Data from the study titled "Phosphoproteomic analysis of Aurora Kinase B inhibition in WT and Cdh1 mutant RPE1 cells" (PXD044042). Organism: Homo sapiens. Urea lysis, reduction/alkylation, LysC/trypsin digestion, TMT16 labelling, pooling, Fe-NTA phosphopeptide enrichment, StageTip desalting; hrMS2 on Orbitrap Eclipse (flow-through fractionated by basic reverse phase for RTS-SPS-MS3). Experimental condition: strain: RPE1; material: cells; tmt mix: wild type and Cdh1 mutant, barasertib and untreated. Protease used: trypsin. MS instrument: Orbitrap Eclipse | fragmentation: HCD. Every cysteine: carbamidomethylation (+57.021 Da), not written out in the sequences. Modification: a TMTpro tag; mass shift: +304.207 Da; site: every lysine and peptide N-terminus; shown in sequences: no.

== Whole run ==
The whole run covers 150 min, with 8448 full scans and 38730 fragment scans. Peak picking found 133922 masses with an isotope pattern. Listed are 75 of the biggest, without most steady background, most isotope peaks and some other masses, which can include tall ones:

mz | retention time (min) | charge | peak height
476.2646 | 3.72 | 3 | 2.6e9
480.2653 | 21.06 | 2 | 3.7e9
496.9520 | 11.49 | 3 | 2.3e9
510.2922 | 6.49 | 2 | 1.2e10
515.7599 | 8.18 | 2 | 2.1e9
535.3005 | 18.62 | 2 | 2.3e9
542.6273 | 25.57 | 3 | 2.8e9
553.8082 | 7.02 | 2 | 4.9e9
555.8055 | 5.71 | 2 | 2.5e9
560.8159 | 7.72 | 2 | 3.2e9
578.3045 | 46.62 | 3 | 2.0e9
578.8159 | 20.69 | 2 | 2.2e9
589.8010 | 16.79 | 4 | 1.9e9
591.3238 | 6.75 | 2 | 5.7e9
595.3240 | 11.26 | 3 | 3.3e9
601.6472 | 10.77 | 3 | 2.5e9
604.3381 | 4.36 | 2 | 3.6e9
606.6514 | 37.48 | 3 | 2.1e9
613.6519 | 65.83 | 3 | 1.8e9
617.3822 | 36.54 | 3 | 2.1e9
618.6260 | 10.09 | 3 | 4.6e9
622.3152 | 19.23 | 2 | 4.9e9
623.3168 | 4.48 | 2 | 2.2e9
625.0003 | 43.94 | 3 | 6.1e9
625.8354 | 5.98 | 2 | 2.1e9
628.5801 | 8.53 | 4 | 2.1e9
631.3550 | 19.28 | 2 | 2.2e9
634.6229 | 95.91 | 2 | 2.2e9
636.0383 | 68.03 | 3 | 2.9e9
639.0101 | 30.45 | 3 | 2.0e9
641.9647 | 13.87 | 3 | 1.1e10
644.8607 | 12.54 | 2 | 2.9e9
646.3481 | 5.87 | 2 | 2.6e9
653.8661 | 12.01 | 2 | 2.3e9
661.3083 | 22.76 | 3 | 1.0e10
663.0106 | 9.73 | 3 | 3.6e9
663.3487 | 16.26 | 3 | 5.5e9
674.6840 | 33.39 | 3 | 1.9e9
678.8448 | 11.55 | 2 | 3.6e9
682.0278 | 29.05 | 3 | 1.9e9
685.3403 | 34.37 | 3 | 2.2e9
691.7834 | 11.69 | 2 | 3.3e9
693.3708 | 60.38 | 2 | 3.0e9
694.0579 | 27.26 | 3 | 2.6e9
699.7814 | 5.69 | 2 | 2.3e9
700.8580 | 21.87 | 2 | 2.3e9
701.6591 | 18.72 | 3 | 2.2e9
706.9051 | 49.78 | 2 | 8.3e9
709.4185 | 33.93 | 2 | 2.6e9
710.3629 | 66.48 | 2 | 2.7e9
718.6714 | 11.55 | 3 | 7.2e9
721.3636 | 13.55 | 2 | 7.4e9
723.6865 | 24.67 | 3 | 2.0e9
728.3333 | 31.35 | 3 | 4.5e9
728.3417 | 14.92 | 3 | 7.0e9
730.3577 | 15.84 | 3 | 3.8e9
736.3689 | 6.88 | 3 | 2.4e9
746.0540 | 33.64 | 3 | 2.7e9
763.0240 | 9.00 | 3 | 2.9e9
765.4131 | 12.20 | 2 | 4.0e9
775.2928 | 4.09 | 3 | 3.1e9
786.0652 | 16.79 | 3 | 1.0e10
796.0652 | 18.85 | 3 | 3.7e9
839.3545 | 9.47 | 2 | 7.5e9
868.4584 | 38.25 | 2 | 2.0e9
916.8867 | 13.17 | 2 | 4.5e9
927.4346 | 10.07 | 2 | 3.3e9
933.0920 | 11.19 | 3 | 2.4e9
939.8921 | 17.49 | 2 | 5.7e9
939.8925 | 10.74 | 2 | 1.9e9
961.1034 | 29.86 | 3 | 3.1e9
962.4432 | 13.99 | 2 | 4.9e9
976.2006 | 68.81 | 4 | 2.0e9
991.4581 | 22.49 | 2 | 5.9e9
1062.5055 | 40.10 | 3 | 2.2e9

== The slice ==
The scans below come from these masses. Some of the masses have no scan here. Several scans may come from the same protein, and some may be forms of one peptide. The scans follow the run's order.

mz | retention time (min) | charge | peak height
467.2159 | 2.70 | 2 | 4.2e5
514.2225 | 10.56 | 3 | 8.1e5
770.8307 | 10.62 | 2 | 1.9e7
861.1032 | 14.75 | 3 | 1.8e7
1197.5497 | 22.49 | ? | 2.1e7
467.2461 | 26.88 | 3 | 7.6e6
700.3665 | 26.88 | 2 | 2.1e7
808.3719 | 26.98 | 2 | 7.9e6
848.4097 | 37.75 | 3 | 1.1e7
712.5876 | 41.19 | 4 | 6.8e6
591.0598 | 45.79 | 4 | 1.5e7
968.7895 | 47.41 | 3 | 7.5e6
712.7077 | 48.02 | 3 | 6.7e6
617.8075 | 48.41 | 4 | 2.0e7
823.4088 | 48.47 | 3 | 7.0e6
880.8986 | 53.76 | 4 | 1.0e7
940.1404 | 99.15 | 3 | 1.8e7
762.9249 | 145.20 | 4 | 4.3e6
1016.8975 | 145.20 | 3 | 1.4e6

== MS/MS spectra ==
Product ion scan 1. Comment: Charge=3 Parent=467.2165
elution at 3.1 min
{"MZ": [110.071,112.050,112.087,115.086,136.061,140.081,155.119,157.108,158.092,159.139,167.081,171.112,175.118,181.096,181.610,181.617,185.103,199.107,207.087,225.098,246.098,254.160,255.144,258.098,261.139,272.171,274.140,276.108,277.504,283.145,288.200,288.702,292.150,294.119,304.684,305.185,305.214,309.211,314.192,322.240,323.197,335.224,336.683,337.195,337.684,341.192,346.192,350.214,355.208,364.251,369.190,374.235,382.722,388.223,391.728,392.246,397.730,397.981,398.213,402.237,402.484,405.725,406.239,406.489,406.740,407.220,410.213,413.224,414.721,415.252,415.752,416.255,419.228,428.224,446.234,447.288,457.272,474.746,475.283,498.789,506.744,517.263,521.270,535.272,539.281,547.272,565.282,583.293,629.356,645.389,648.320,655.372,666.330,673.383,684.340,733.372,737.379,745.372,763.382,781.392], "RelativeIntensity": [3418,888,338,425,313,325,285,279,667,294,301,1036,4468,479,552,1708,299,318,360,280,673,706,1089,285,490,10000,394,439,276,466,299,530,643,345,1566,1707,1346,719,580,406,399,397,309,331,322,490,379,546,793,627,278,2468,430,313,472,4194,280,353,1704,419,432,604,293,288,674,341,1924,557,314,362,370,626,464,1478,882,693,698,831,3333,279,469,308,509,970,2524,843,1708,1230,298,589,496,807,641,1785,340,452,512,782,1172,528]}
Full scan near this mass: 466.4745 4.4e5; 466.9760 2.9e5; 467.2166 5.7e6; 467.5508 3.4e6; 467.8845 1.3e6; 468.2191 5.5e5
Ranked matches:
1. SM(+15.99)PTHSS(+79.97)PR - 95%
Peak labels:
m/z 110.07: immonium H
m/z 112.09: immonium R-NH3
m/z 157.11: y1-H2O
m/z 158.09: y1-NH3
m/z 175.12: y1
m/z 254.16: y2-H2O
m/z 255.14: y2-NH3
m/z 272.17: y2
m/z 283.15: y5-H3PO4++
m/z 305.21: cleaved tag
m/z 341.19: y3-H3PO4
m/z 364.25: a1
m/z 392.25: b1
m/z 428.22: y4-H3PO4
m/z 475.28: b2-CH4SO
m/z 521.27: b2-H2O
m/z 539.28: b2
m/z 565.28: y5-H3PO4
m/z 666.33: y6-H3PO4
m/z 673.38: b4-CH4SO
m/z 737.38: b4
m/z 763.38: y7-H3PO4

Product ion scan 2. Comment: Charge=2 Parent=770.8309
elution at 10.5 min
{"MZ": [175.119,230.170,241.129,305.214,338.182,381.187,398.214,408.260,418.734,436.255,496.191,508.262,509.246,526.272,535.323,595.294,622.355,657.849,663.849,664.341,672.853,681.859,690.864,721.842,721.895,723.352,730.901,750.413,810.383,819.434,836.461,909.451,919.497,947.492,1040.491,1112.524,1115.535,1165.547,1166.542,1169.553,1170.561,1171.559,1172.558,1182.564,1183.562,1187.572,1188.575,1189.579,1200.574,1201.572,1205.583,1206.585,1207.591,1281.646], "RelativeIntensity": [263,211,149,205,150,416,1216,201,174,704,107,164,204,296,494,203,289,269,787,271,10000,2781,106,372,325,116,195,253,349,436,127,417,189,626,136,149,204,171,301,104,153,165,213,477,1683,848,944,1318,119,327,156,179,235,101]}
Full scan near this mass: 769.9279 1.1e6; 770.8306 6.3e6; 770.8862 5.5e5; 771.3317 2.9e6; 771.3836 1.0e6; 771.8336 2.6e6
Ranked matches:
1. MVSQS(+79.97)QPGS(+79.97)R - 99%
Peak labels:
m/z 175.12: y1
m/z 305.21: cleaved tag
m/z 398.21: y4-H3PO4
m/z 408.26: a1
m/z 436.26: b1
m/z 496.19: y4
m/z 526.27: y5-H3PO4
m/z 535.32: b2
m/z 622.36: b3
m/z 721.84: precursor-H3PO4++
m/z 750.41: b4
m/z 819.43: b5-H3PO4
m/z 947.49: b6-H3PO4

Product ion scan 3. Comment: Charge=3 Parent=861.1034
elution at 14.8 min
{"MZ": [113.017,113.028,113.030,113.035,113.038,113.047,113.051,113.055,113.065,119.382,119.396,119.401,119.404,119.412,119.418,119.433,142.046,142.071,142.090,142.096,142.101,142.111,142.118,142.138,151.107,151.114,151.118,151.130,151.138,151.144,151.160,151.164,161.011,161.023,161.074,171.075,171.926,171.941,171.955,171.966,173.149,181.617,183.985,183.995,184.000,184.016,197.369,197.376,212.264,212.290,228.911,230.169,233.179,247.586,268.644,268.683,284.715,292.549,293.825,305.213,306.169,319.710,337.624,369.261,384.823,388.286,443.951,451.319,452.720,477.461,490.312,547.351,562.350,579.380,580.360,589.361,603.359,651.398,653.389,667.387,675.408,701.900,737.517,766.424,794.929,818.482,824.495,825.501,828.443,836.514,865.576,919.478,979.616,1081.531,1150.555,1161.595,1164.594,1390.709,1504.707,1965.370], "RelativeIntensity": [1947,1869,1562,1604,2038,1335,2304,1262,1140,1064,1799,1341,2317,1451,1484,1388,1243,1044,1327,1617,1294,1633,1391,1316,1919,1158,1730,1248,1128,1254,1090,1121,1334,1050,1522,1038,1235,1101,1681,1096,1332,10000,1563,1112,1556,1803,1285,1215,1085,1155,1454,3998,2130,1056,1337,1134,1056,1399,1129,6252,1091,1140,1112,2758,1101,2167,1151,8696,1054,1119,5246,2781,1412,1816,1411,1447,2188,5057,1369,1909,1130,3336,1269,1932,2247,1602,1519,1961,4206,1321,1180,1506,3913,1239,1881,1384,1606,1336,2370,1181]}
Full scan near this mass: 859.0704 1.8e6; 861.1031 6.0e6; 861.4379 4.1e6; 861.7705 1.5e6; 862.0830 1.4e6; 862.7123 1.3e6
Ranked matches:
1. KQNPEQS(+79.97)ADEDAEK - 99%
Peak labels:
m/z 305.21: cleaved tag
m/z 369.26: b1++
m/z 451.32: y1
m/z 490.31: b3++
m/z 562.35: y2-H2O
m/z 580.36: y2
m/z 603.36: b5++
m/z 651.40: y3
m/z 667.39: b6++
m/z 701.90: b7-H3PO4++
m/z 737.52: b1
m/z 766.42: y4
m/z 794.93: b9-H3PO4++
m/z 828.44: precursor-H3PO4+++
m/z 865.58: b2
m/z 979.62: b3
m/z 1081.53: y7
m/z 1150.56: y8-H3PO4
m/z 1504.71: y11-H3PO4

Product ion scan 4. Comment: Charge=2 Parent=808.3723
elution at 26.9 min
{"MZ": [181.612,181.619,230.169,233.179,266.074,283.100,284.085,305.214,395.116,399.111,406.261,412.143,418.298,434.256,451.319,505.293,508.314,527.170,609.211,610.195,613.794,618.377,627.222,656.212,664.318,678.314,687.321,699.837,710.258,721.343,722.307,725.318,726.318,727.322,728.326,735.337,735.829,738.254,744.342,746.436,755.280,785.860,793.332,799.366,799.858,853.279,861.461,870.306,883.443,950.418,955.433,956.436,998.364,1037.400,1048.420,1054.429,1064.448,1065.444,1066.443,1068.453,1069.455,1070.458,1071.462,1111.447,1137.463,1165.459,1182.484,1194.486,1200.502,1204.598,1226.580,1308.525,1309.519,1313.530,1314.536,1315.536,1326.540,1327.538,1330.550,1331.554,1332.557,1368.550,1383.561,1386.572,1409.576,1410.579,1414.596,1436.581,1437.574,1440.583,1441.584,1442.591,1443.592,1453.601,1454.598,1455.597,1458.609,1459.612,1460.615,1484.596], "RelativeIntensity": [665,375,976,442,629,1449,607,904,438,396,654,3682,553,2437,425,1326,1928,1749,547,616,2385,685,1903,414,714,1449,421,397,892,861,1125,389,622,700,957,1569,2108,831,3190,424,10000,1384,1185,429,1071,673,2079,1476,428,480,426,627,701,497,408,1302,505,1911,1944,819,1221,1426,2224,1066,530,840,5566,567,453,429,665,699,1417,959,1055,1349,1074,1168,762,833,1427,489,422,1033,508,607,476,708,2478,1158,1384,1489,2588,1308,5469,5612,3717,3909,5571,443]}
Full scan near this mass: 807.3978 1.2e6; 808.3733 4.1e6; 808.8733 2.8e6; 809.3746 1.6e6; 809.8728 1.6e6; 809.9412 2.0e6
Ranked matches:
1. EAINGS(+79.97)GNAENR - 90%
Peak labels:
m/z 305.21: cleaved tag
m/z 406.26: a1
m/z 434.26: b1
m/z 505.29: b2
m/z 618.38: b3
m/z 799.37: precursor-H2O++
m/z 799.86: precursor-NH3++
m/z 956.44: b6
m/z 998.36: y9
m/z 1111.45: y10
m/z 1165.46: y11-NH3
m/z 1182.48: y11

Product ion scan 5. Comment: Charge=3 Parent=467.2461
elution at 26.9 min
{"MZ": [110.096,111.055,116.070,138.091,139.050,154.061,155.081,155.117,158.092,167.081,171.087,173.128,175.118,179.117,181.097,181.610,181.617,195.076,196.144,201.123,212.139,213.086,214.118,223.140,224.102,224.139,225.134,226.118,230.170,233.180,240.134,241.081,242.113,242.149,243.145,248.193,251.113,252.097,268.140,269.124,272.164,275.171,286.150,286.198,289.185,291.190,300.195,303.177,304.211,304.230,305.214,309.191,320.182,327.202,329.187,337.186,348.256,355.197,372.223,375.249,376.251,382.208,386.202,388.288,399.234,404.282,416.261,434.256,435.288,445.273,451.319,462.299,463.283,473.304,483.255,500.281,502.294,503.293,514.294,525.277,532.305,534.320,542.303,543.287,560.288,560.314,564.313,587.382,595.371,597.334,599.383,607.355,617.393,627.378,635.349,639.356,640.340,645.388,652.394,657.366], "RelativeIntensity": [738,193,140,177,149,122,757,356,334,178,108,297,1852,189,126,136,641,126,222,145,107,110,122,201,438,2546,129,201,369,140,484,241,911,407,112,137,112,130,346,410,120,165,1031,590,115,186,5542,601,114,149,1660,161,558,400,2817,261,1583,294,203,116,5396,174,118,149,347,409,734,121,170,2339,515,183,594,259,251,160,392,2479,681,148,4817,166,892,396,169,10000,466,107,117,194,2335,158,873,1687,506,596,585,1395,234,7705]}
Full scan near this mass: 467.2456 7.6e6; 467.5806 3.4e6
Ranked matches:
1. ASS(+79.97)LPGSLQR - 90%
2. AS(+79.97)SLPGSLQR - 10%
Peak labels for the first candidate:
m/z 155.08: internal PG
m/z 158.09: y1-NH3
m/z 173.13: internal SL-CO
m/z 175.12: y1
m/z 201.12: internal SL
m/z 224.10: internal PGS-H2O
m/z 242.11: internal PGS
m/z 242.15: internal LQ
m/z 243.15: y4-H2O++
m/z 286.15: y2-NH3
m/z 303.18: y2
m/z 305.21: cleaved tag
m/z 320.18: y6-H2O++
m/z 329.19: y6++
m/z 348.26: a1
m/z 355.20: internal LPGS
m/z 376.25: b1
m/z 386.20: internal GSLQ
m/z 399.23: y3-NH3
m/z 416.26: y3
m/z 435.29: a2
m/z 445.27: b2-H2O
m/z 463.28: b2
m/z 483.26: internal PGSLQ
m/z 503.29: y4
m/z 532.31: b3-H3PO4
m/z 542.30: y5-H2O
m/z 543.29: y5-NH3
m/z 560.31: y5
m/z 639.36: y6-H2O
m/z 640.34: y6-NH3
m/z 645.39: b4-H3PO4
m/z 657.37: y6

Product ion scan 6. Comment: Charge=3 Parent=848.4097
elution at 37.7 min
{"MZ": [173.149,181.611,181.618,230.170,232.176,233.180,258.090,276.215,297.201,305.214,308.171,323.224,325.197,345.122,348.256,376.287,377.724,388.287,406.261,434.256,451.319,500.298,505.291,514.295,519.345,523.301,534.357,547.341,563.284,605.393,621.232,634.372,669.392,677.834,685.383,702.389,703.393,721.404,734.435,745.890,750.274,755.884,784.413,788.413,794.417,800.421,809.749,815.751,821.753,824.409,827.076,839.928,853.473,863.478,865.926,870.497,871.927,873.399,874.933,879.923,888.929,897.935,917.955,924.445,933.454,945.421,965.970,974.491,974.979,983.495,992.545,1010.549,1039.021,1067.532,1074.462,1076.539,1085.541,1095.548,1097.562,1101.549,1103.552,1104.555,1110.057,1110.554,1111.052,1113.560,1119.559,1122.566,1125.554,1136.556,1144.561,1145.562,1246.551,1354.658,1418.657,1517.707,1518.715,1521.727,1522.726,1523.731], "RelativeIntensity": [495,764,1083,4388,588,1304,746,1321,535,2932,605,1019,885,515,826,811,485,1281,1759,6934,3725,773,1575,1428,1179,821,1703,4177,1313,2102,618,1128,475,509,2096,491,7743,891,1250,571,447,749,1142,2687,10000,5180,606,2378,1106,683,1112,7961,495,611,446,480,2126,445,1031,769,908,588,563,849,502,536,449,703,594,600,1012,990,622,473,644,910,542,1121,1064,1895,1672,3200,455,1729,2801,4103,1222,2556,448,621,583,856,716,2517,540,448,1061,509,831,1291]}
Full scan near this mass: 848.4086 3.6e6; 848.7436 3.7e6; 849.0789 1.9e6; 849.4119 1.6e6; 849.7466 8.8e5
Ranked matches:
1. EISS(+79.97)PARPCSFEEAM(+15.99)K - 98%
Peak labels:
m/z 305.21: cleaved tag
m/z 325.20: internal PAR
m/z 345.12: internal PCS
m/z 406.26: a1
m/z 434.26: b1
m/z 451.32: y1
m/z 514.30: b7-H3PO4++
m/z 519.35: a2
m/z 534.36: y2-CH4SO
m/z 547.34: b2
m/z 563.28: b7++
m/z 605.39: y3-CH4SO
m/z 621.23: internal PCSFE
m/z 634.37: b3
m/z 669.39: y3
m/z 703.39: b4-H3PO4
m/z 734.44: y4-CH4SO
m/z 750.27: internal PCSFEE
m/z 815.75: precursor-H3PO4+++
m/z 824.41: b12-H3PO4++
m/z 827.08: precursor-CH4SO+++
m/z 839.93: y12-CH4SO++
m/z 863.48: y5-CH4SO
m/z 871.93: y12++
m/z 873.40: b12++
m/z 888.93: b13-H3PO4++
m/z 924.45: b14-H3PO4++
m/z 1010.55: y6-CH4SO
m/z 1097.56: a7
m/z 1125.55: b7
m/z 1354.66: y9-CH4SO
m/z 1418.66: y9

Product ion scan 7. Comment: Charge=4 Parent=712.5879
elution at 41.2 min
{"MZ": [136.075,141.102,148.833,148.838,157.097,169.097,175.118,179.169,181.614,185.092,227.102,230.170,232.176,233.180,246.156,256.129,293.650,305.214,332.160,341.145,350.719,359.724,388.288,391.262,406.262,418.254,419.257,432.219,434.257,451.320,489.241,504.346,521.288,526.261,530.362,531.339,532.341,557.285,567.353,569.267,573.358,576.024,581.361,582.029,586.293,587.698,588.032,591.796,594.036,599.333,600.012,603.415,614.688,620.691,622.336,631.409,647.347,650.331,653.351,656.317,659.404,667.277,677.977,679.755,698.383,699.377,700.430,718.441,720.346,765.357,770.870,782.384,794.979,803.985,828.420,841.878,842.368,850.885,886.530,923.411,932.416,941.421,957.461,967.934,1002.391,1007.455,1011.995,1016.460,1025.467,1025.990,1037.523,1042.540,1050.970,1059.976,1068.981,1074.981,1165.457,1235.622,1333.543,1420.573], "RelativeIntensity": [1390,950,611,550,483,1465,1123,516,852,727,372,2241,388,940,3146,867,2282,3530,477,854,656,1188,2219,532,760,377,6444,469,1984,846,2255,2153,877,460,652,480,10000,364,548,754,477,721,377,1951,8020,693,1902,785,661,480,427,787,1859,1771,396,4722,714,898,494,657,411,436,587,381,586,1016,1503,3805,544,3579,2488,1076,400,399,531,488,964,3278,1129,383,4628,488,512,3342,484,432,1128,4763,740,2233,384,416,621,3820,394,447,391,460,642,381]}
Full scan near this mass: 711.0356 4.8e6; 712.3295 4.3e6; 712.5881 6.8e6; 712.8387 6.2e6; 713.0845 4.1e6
Ranked matches:
1. NLVSPAYCTQES(+79.97)REEIPGGEAR - 99%
Peak labels:
m/z 136.08: immonium Y
m/z 141.10: internal PA-CO
m/z 157.10: internal SP-CO
m/z 169.10: internal PA
m/z 175.12: y1
m/z 185.09: internal SP
m/z 246.16: y2
m/z 256.13: internal SPA
m/z 293.65: y6++
m/z 305.21: cleaved tag
m/z 332.16: internal PAY
m/z 341.15: internal PGGE
m/z 391.26: a1
m/z 419.26: b1
m/z 432.22: y4
m/z 489.24: y5
m/z 504.35: a2
m/z 532.34: b2
m/z 557.29: y10++
m/z 569.27: y6-NH3
m/z 586.29: y6
m/z 591.80: y11-H3PO4++
m/z 603.42: a3
m/z 631.41: b3
m/z 656.32: y12-H3PO4++
m/z 699.38: y7
m/z 700.43: b4-H2O
m/z 718.44: b4
m/z 720.35: y13-H3PO4++
m/z 770.87: y14-H3PO4++
m/z 828.42: y8
m/z 850.89: y15-H3PO4++
m/z 886.53: b6
m/z 932.42: y16-H3PO4++
m/z 957.46: y9
m/z 967.93: y17-H3PO4++
m/z 1016.46: y18-H3PO4++
m/z 1025.99: b15-H3PO4++
m/z 1059.98: y19-H3PO4++
m/z 1074.98: b15++

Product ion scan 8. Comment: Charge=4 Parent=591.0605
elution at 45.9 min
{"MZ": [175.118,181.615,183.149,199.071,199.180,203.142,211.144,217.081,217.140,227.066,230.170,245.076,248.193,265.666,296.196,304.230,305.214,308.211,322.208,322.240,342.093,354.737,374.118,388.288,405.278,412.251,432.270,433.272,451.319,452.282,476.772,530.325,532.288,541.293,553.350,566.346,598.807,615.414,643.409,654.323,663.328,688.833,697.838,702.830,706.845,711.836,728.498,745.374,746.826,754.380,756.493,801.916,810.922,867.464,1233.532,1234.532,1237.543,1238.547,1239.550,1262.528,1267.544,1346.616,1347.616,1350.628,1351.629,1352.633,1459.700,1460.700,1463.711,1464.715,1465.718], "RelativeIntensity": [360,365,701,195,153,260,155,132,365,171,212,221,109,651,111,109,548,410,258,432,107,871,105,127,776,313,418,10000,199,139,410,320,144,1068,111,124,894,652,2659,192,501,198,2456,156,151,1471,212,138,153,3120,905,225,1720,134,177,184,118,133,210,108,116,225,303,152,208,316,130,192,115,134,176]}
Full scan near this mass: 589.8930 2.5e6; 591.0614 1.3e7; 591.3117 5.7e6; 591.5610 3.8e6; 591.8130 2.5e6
Ranked matches:
1. QPLLLS(+79.97)EDEEDTKR - 99%
Peak labels:
m/z 175.12: y1
m/z 183.15: internal PL-CO
m/z 199.07: internal DT-H2O
m/z 203.14: y2+++
m/z 211.14: internal PL
m/z 217.08: internal DT
m/z 227.07: internal ED-H2O
m/z 245.08: internal ED
m/z 305.21: cleaved tag
m/z 354.74: y3++
m/z 374.12: internal EDE
m/z 405.28: a1
m/z 412.25: y4++
m/z 433.27: b1
m/z 476.77: y5++
m/z 530.33: b2
m/z 532.29: y6-H2O++
m/z 541.29: y6++
m/z 598.81: y7++
m/z 615.41: a3
m/z 643.41: b3
m/z 654.32: y8-H2O++
m/z 663.33: y8++
m/z 697.84: y9-H3PO4++
m/z 728.50: a4
m/z 746.83: y9++
m/z 754.38: y10-H3PO4++
m/z 756.49: b4
m/z 810.92: y11-H3PO4++
m/z 867.46: y12-H3PO4++

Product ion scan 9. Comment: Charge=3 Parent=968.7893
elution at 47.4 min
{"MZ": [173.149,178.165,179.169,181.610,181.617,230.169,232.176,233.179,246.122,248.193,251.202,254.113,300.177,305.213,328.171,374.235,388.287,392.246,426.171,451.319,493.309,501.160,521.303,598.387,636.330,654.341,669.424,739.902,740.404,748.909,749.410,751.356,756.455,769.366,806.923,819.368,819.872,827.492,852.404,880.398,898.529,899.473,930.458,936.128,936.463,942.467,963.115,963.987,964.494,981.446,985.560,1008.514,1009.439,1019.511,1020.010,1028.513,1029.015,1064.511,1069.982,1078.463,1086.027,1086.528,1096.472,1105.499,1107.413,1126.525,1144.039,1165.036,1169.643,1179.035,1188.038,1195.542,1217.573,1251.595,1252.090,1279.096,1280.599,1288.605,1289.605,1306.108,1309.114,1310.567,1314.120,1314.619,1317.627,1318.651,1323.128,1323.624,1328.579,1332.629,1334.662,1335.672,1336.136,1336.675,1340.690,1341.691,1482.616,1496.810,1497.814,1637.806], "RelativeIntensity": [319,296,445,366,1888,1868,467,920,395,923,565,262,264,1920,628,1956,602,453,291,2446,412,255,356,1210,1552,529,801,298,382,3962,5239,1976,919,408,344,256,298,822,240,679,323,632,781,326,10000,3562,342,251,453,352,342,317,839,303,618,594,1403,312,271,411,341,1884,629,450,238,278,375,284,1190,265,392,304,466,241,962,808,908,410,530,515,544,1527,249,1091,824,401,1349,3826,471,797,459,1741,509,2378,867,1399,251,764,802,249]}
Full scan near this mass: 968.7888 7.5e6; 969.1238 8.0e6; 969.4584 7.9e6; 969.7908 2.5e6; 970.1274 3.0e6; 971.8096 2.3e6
Ranked matches:
1. S(+79.97)FDDEESVDGNRPSSAASAFK - 99%
Peak labels:
m/z 305.21: cleaved tag
m/z 328.17: internal GNR
m/z 451.32: y1
m/z 521.30: b2-H3PO4
m/z 598.39: y2
m/z 636.33: b3-H3PO4
m/z 669.42: y3
m/z 739.90: y12-H2O++
m/z 740.40: y12-H2O++ 13C
m/z 748.91: y12++
m/z 749.41: y12++ 13C
m/z 751.36: b4-H3PO4
m/z 756.46: y4
m/z 819.37: b12-H3PO4++
m/z 819.87: b12-H3PO4++ 13C
m/z 827.49: y5
m/z 880.40: b5-H3PO4
m/z 898.53: y6
m/z 899.47: y15++
m/z 936.13: precursor-H3PO4+++
m/z 963.12: precursor-NH3+++
m/z 963.99: y16++
m/z 964.49: y16++ 13C
m/z 985.56: y7
m/z 1009.44: b6-H3PO4
m/z 1019.51: y17-H2O++
m/z 1020.01: y17-NH3++
m/z 1028.51: y17++
m/z 1029.02: y17++ 13C
m/z 1086.03: y18++
m/z 1096.47: b7-H3PO4
m/z 1107.41: b6
m/z 1169.64: y9
m/z 1195.54: b8-H3PO4
m/z 1310.57: b9-H3PO4
m/z 1496.81: y12
m/z 1497.81: y12 13C

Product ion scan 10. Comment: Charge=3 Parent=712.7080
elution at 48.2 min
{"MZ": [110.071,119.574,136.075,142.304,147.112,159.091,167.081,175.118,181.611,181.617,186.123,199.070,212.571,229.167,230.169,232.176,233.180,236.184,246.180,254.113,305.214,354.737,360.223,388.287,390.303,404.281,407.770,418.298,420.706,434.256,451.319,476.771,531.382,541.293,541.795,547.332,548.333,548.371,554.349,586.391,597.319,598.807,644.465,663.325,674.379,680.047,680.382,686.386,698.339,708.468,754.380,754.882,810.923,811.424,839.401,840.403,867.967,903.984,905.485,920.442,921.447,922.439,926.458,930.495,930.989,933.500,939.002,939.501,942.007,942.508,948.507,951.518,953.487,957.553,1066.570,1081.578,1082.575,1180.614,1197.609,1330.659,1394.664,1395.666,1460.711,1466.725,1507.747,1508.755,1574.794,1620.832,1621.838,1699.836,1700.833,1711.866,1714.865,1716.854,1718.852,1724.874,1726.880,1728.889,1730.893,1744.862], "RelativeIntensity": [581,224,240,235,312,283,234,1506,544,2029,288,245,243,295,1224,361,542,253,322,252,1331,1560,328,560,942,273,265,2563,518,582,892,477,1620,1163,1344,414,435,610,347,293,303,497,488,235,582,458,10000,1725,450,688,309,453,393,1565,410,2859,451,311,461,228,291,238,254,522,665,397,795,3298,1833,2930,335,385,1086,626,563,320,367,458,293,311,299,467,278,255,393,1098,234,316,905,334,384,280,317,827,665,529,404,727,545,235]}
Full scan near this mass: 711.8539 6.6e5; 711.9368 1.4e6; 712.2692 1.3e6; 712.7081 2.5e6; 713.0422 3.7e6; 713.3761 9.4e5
Relative to scan 8, this peptide measures about 225.11 Da lighter. The peaks in common include scan 8's y1, y3++, y5++, y6++, y7++ and y8++. Moved by the same mass: scan 8's b3 to 418.30 (b1 here), b4 to 531.38 (b2 here).
Ranked matches:
1. LLLS(+79.97)EDEEDTKR - 99%
Peak labels:
m/z 175.12: y1
m/z 305.21: cleaved tag
m/z 354.74: y3++
m/z 390.30: a1
m/z 418.30: b1
m/z 476.77: y5++
m/z 531.38: b2
m/z 541.29: y6++
m/z 541.80: y6++ 13C
m/z 598.81: y7++
m/z 644.47: b3
m/z 663.33: y8++
m/z 680.05: precursor-H3PO4+++
m/z 708.47: y3
m/z 754.38: y10-H3PO4++
m/z 754.88: y10-H3PO4++ 13C
m/z 810.92: y11-H3PO4++
m/z 957.55: b6-H3PO4
m/z 1081.58: y6
m/z 1082.58: y6 13C
m/z 1330.66: b9-H3PO4
m/z 1394.66: y9-H3PO4
m/z 1395.67: y9-H3PO4 13C
m/z 1507.75: y10-H3PO4
m/z 1620.83: y11-H3PO4

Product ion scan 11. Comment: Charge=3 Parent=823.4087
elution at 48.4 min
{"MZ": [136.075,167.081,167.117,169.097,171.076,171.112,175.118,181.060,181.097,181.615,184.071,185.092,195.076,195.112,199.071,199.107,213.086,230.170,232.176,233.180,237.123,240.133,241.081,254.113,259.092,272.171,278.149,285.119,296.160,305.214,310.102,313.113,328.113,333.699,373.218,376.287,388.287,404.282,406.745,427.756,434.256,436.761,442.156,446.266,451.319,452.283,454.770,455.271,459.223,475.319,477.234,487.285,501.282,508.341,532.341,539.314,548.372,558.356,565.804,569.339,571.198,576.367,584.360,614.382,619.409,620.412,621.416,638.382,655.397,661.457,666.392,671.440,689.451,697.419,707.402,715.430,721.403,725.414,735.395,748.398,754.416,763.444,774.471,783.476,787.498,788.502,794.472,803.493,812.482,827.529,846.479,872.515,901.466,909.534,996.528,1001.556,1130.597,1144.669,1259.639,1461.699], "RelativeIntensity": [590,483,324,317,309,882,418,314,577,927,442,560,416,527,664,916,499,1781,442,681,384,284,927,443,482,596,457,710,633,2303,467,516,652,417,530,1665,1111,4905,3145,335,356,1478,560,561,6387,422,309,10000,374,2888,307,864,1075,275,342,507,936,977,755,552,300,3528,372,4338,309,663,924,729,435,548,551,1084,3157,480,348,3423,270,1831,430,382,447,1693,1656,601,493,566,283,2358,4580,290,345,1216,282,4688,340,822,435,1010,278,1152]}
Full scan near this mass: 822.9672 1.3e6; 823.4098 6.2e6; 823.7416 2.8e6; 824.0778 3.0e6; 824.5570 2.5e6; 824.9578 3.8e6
Ranked matches:
1. VATLNS(+79.97)EEESDPPTYK - 99%
Peak labels:
m/z 136.08: immonium Y
m/z 167.12: internal PP-CO
m/z 171.11: internal PT-CO
m/z 181.10: internal PT-H2O
m/z 185.09: internal DP-CO
m/z 195.11: internal PP
m/z 199.11: internal PT
m/z 213.09: internal DP
m/z 241.08: internal EE-H2O
m/z 259.09: internal EE
m/z 278.15: internal PPT-H2O
m/z 296.16: internal PPT
m/z 305.21: cleaved tag
m/z 376.29: a1
m/z 404.28: b1
m/z 406.75: y4++
m/z 446.27: y5-H2O++
m/z 451.32: y1
m/z 455.27: y5++
m/z 459.22: internal PPTY
m/z 475.32: b2
m/z 548.37: a3
m/z 558.36: b3-H2O
m/z 576.37: b3
m/z 614.38: y2
m/z 661.46: a4
m/z 671.44: b4-H2O
m/z 689.45: b4
m/z 697.42: y3-H2O
m/z 715.43: y3
m/z 794.47: y4-H2O
m/z 803.49: b5
m/z 812.48: y4
m/z 872.52: b6-H3PO4
m/z 909.53: y5
m/z 1001.56: b7-H3PO4
m/z 1130.60: b8-H3PO4
m/z 1259.64: b9-H3PO4
m/z 1461.70: b11-H3PO4

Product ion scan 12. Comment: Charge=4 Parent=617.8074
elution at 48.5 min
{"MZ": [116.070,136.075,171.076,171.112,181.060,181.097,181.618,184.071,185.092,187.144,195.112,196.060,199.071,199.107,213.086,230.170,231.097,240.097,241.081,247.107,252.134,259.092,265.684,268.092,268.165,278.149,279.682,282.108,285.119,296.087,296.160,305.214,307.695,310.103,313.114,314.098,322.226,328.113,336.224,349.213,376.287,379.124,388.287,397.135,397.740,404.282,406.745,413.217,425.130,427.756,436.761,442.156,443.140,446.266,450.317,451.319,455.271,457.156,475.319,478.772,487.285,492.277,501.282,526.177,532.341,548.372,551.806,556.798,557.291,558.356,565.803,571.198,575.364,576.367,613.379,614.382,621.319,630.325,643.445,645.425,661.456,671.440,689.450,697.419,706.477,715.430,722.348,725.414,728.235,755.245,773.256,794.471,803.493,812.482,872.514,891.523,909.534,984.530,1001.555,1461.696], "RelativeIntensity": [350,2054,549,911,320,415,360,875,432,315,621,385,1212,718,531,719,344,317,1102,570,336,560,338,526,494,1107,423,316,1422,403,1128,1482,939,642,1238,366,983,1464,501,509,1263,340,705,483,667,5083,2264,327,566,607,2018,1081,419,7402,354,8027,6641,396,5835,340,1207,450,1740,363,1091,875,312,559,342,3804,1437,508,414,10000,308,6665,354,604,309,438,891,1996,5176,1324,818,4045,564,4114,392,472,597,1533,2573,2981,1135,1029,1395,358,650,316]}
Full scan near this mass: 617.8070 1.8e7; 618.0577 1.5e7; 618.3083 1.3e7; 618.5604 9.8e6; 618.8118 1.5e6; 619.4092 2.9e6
Same neutral mass as scan 11, in a different charge state and at about the same time. The peaks in common include scan 11's b5, y1, y2, y3, y4, y4++, y5 and y5++.
Ranked matches:
1. VATLNS(+79.97)EEESDPPTYK - 99%
Peak labels:
m/z 136.08: immonium Y
m/z 171.11: internal PT-CO
m/z 181.10: internal PT-H2O
m/z 185.09: internal DP-CO
m/z 195.11: internal PP
m/z 199.11: internal PT
m/z 213.09: internal DP
m/z 231.10: internal EE-CO
m/z 241.08: internal EE-H2O
m/z 259.09: internal EE
m/z 278.15: internal PPT-H2O
m/z 296.16: internal PPT
m/z 305.21: cleaved tag
m/z 307.70: y2++
m/z 349.21: y3-H2O++
m/z 376.29: a1
m/z 397.74: y4-H2O++
m/z 404.28: b1
m/z 406.75: y4++
m/z 446.27: y5-H2O++
m/z 451.32: y1
m/z 455.27: y5++
m/z 475.32: b2
m/z 548.37: a3
m/z 558.36: b3-H2O
m/z 576.37: b3
m/z 614.38: y2
m/z 661.46: a4
m/z 671.44: b4-H2O
m/z 689.45: b4
m/z 697.42: y3-H2O
m/z 715.43: y3
m/z 794.47: y4-H2O
m/z 803.49: b5
m/z 812.48: y4
m/z 872.51: b6-H3PO4
m/z 891.52: y5-H2O
m/z 909.53: y5
m/z 1001.56: b7-H3PO4
m/z 1461.70: b11-H3PO4

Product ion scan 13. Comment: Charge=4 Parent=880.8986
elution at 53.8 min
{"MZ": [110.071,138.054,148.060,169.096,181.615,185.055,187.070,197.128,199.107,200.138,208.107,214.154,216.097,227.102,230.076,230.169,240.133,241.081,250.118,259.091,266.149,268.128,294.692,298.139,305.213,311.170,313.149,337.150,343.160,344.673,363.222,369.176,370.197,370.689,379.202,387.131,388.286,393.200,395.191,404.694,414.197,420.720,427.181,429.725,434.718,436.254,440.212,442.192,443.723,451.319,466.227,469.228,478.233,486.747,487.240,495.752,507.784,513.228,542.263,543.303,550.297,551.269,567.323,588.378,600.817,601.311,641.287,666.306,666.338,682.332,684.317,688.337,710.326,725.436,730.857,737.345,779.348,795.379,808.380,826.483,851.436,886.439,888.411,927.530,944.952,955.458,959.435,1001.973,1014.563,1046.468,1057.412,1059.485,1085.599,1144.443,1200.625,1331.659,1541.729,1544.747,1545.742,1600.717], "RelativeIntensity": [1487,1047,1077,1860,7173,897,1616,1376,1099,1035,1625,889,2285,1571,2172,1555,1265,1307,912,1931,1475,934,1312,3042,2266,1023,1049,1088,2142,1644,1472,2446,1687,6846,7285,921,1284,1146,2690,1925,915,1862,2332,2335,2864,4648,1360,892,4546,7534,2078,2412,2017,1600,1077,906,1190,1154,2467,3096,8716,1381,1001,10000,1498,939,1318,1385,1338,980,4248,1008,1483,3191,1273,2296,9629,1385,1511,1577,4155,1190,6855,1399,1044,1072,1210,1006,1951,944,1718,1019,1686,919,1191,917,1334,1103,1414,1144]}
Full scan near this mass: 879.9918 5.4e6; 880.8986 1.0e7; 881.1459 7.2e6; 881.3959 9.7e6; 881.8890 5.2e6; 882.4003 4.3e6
Ranked matches:
1. MNCS(+79.97)PTSQIDNIGEEEMDASTTHHK - 98%
Peak labels:
m/z 110.07: immonium H
m/z 294.69: y2++
m/z 305.21: cleaved tag
m/z 343.16: internal IDN
m/z 363.22: y3++
m/z 414.20: internal PTSQ
m/z 436.25: b1
m/z 451.32: y1
m/z 507.78: y6++
m/z 543.30: y7++
m/z 550.30: b2
m/z 588.38: y2
m/z 600.82: y8++
m/z 666.34: y9++
m/z 682.33: a3
m/z 710.33: b3
m/z 725.44: y3
m/z 730.86: y10++
m/z 779.35: b4-H3PO4
m/z 795.38: y11++
m/z 826.48: y4
m/z 888.41: y13++
m/z 927.53: y5
m/z 944.95: y14++
m/z 1001.97: y15++
m/z 1014.56: y6
m/z 1057.41: b6-H2O
m/z 1059.49: y16++
m/z 1085.60: y7
m/z 1144.44: b7-H2O
m/z 1200.63: y8
m/z 1331.66: y9

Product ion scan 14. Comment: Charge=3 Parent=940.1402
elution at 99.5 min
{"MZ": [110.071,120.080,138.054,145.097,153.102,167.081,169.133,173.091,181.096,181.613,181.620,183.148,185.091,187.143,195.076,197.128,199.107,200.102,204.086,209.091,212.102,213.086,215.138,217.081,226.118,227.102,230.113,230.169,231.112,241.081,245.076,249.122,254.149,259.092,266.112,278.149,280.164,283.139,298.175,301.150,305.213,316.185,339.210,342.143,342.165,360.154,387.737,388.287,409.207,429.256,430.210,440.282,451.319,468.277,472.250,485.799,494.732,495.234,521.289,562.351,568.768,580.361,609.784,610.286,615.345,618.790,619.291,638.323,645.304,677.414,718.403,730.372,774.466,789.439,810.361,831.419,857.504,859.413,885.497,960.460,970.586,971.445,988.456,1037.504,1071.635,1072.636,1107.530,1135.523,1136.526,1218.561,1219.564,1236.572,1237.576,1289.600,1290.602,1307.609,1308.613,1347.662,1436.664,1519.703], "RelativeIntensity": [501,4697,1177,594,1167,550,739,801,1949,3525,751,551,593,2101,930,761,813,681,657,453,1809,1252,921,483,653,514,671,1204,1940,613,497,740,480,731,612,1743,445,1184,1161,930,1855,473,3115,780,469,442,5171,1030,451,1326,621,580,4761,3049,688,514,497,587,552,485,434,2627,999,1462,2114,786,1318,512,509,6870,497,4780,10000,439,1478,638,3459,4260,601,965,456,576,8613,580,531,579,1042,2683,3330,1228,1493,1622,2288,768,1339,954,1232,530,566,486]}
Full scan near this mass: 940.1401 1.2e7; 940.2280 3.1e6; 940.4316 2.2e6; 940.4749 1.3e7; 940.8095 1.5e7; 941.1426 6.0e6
Ranked matches:
1. YFDEEFTAQTITIT(+79.97)PPEK - 99%
Peak labels:
m/z 120.08: immonium F
m/z 145.10: internal TA-CO
m/z 173.09: internal TA
m/z 187.14: internal TI-CO
m/z 197.13: internal TI-H2O
m/z 199.11: internal PE-CO
m/z 200.10: internal AQ
m/z 209.09: internal PE-H2O
m/z 212.10: internal QT-H2O
m/z 215.14: internal TI
m/z 217.08: internal DE-CO
m/z 227.10: internal PE
m/z 230.11: internal QT
m/z 231.11: internal FT-H2O
m/z 241.08: internal EE-H2O
m/z 245.08: internal DE
m/z 249.12: internal FT
m/z 259.09: internal EE
m/z 283.14: internal TAQ-H2O
m/z 298.18: internal TIT-H2O
m/z 301.15: internal TAQ
m/z 305.21: cleaved tag
m/z 316.19: internal TIT
m/z 339.21: y3++
m/z 387.74: y4++
m/z 429.26: y5-H3PO4++
m/z 440.28: a1
m/z 451.32: y1
m/z 468.28: b1
m/z 485.80: y6-H3PO4++
m/z 562.35: y2-H2O
m/z 580.36: y2
m/z 615.35: b2
m/z 677.41: y3
m/z 730.37: b3
m/z 774.47: y4
m/z 831.42: a4
m/z 857.50: y5-H3PO4
m/z 859.41: b4
m/z 960.46: a5
m/z 970.59: y6-H3PO4
m/z 988.46: b5
m/z 1071.64: y7-H3PO4
m/z 1072.64: y7-H3PO4 13C
m/z 1107.53: a6
m/z 1135.52: b6
m/z 1136.53: b6 13C
m/z 1218.56: b7-H2O
m/z 1219.56: b7-H2O 13C
m/z 1236.57: b7
m/z 1237.58: b7 13C
m/z 1289.60: b8-H2O
m/z 1307.61: b8
m/z 1308.61: b8 13C

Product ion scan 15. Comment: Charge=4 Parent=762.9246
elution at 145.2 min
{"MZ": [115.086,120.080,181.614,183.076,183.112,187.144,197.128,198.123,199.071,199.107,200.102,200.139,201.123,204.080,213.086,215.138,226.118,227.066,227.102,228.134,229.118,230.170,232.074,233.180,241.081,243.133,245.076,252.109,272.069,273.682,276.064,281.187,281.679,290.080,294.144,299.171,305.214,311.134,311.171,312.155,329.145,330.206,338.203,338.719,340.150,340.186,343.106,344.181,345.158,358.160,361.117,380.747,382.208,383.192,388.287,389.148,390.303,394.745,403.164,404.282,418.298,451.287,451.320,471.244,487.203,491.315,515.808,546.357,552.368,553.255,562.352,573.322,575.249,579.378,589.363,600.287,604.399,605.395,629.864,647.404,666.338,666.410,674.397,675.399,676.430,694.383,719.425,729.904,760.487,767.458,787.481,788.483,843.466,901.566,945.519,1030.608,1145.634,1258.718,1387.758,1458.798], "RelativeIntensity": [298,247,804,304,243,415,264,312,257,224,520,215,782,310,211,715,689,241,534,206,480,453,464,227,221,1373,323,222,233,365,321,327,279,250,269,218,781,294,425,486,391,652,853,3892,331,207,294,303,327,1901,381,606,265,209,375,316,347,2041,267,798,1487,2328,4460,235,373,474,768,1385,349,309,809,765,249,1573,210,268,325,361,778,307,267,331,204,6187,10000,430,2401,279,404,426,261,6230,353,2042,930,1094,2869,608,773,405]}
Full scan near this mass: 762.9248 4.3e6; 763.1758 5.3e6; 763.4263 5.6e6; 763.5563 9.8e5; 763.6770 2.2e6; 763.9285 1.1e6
Ranked matches:
1. IQEIIEDLEAQVTLECAIPQK - 99%
Peak labels:
m/z 183.11: internal VT-H2O
m/z 187.14: internal TL-CO
m/z 197.13: internal TL-H2O
m/z 198.12: internal PQ-CO
m/z 200.10: internal AQ
m/z 200.14: internal QV-CO
m/z 201.12: internal VT
m/z 204.08: internal CA-CO
m/z 215.14: internal TL
m/z 226.12: internal PQ
m/z 227.07: internal ED-H2O
m/z 228.13: internal QV
m/z 229.12: internal DL
m/z 232.07: internal CA
m/z 243.13: internal EI
m/z 245.08: internal ED
m/z 272.07: internal EC-H2O
m/z 281.68: y2-NH3++
m/z 290.08: internal EC
m/z 299.17: internal AQV
m/z 305.21: cleaved tag
m/z 311.13: internal EAQ-H2O
m/z 329.15: internal EAQ
m/z 330.21: y3-NH3++
m/z 338.72: y3++
m/z 340.15: internal IED-H2O
m/z 343.11: internal ECA-H2O
m/z 344.18: internal TLE
m/z 345.16: internal CAI
m/z 358.16: internal IED
m/z 361.12: internal ECA
m/z 390.30: a1
m/z 403.16: internal LEC
m/z 418.30: b1
m/z 451.32: y1
m/z 471.24: internal IIED
m/z 487.20: internal EDLE
m/z 546.36: b2
m/z 562.35: y2-NH3
m/z 579.38: y2
m/z 647.40: a3
m/z 675.40: b3
m/z 676.43: y3
m/z 760.49: a4
m/z 788.48: b4
m/z 901.57: b5
m/z 1030.61: b6
m/z 1145.63: b7
m/z 1258.72: b8
m/z 1387.76: b9
m/z 1458.80: b10

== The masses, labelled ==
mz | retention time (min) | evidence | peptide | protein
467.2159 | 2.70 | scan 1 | SM(+15.99)PTHSS(+79.97)PR | CLASP2
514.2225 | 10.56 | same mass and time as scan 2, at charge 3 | MVSQS(+79.97)QPGS(+79.97)R | CLASP2
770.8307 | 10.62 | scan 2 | MVSQS(+79.97)QPGS(+79.97)R | CLASP2
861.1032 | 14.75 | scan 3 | KQNPEQS(+79.97)ADEDAEK | EIF3CL (or a close relative)
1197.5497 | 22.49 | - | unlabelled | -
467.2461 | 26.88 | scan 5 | ASS(+79.97)LPGSLQR (site uncertain) | CLASP2
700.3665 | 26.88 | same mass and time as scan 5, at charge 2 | ASS(+79.97)LPGSLQR (site uncertain) | CLASP2
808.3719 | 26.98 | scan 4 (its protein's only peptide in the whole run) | EAINGS(+79.97)GNAENR | MAGI3 (rests on one peptide)
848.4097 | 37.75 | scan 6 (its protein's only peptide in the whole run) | EISS(+79.97)PARPCSFEEAM(+15.99)K | NFAT5 (rests on one peptide)
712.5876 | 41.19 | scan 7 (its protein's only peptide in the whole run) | NLVSPAYCTQES(+79.97)REEIPGGEAR | TXLNG (rests on one peptide)
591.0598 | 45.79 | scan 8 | QPLLLS(+79.97)EDEEDTKR | EIF3CL (or a close relative)
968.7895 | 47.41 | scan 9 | S(+79.97)FDDEESVDGNRPSSAASAFK | CLASP2
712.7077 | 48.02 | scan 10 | LLLS(+79.97)EDEEDTKR | EIF3CL (or a close relative)
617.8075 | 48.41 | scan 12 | VATLNS(+79.97)EEESDPPTYK | HDLBP
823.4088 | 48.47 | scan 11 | VATLNS(+79.97)EEESDPPTYK | HDLBP
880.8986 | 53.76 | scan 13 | MNCS(+79.97)PTSQIDNIGEEEMDASTTHHK | AKT3
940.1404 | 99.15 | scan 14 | YFDEEFTAQTITIT(+79.97)PPEK | AKT3
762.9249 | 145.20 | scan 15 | IQEIIEDLEAQVTLECAIPQK | HDLBP
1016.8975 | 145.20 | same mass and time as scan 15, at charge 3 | IQEIIEDLEAQVTLECAIPQK | HDLBP

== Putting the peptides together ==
- Scans 1, 2, 5 and 9: 4 peptides of CLIP-associating protein 2 (CLASP2, O75122). These scans cover residues 8-28, 358-367, 451-460 and 1007-1015 of its 1294 residues.
- Scans 3, 8 and 10: 3 peptides of Eukaryotic translation initiation factor 3 subunit C-like protein (EIF3CL, B5ME19). These scans cover residues 34-47 and 160-173 of its 914 residues. Each could also come from a close relative.
- Scans 11, 12 and 15: 2 peptides of Vigilin (HDLBP, Q00341). These scans cover residues 26-41 and 863-883 of its 1268 residues.
- Scans 13 and 14: 2 peptides of RAC-gamma serine/threonine-protein kinase (AKT3, Q9Y243). These scans cover residues 117-141 and 434-451 of its 479 residues.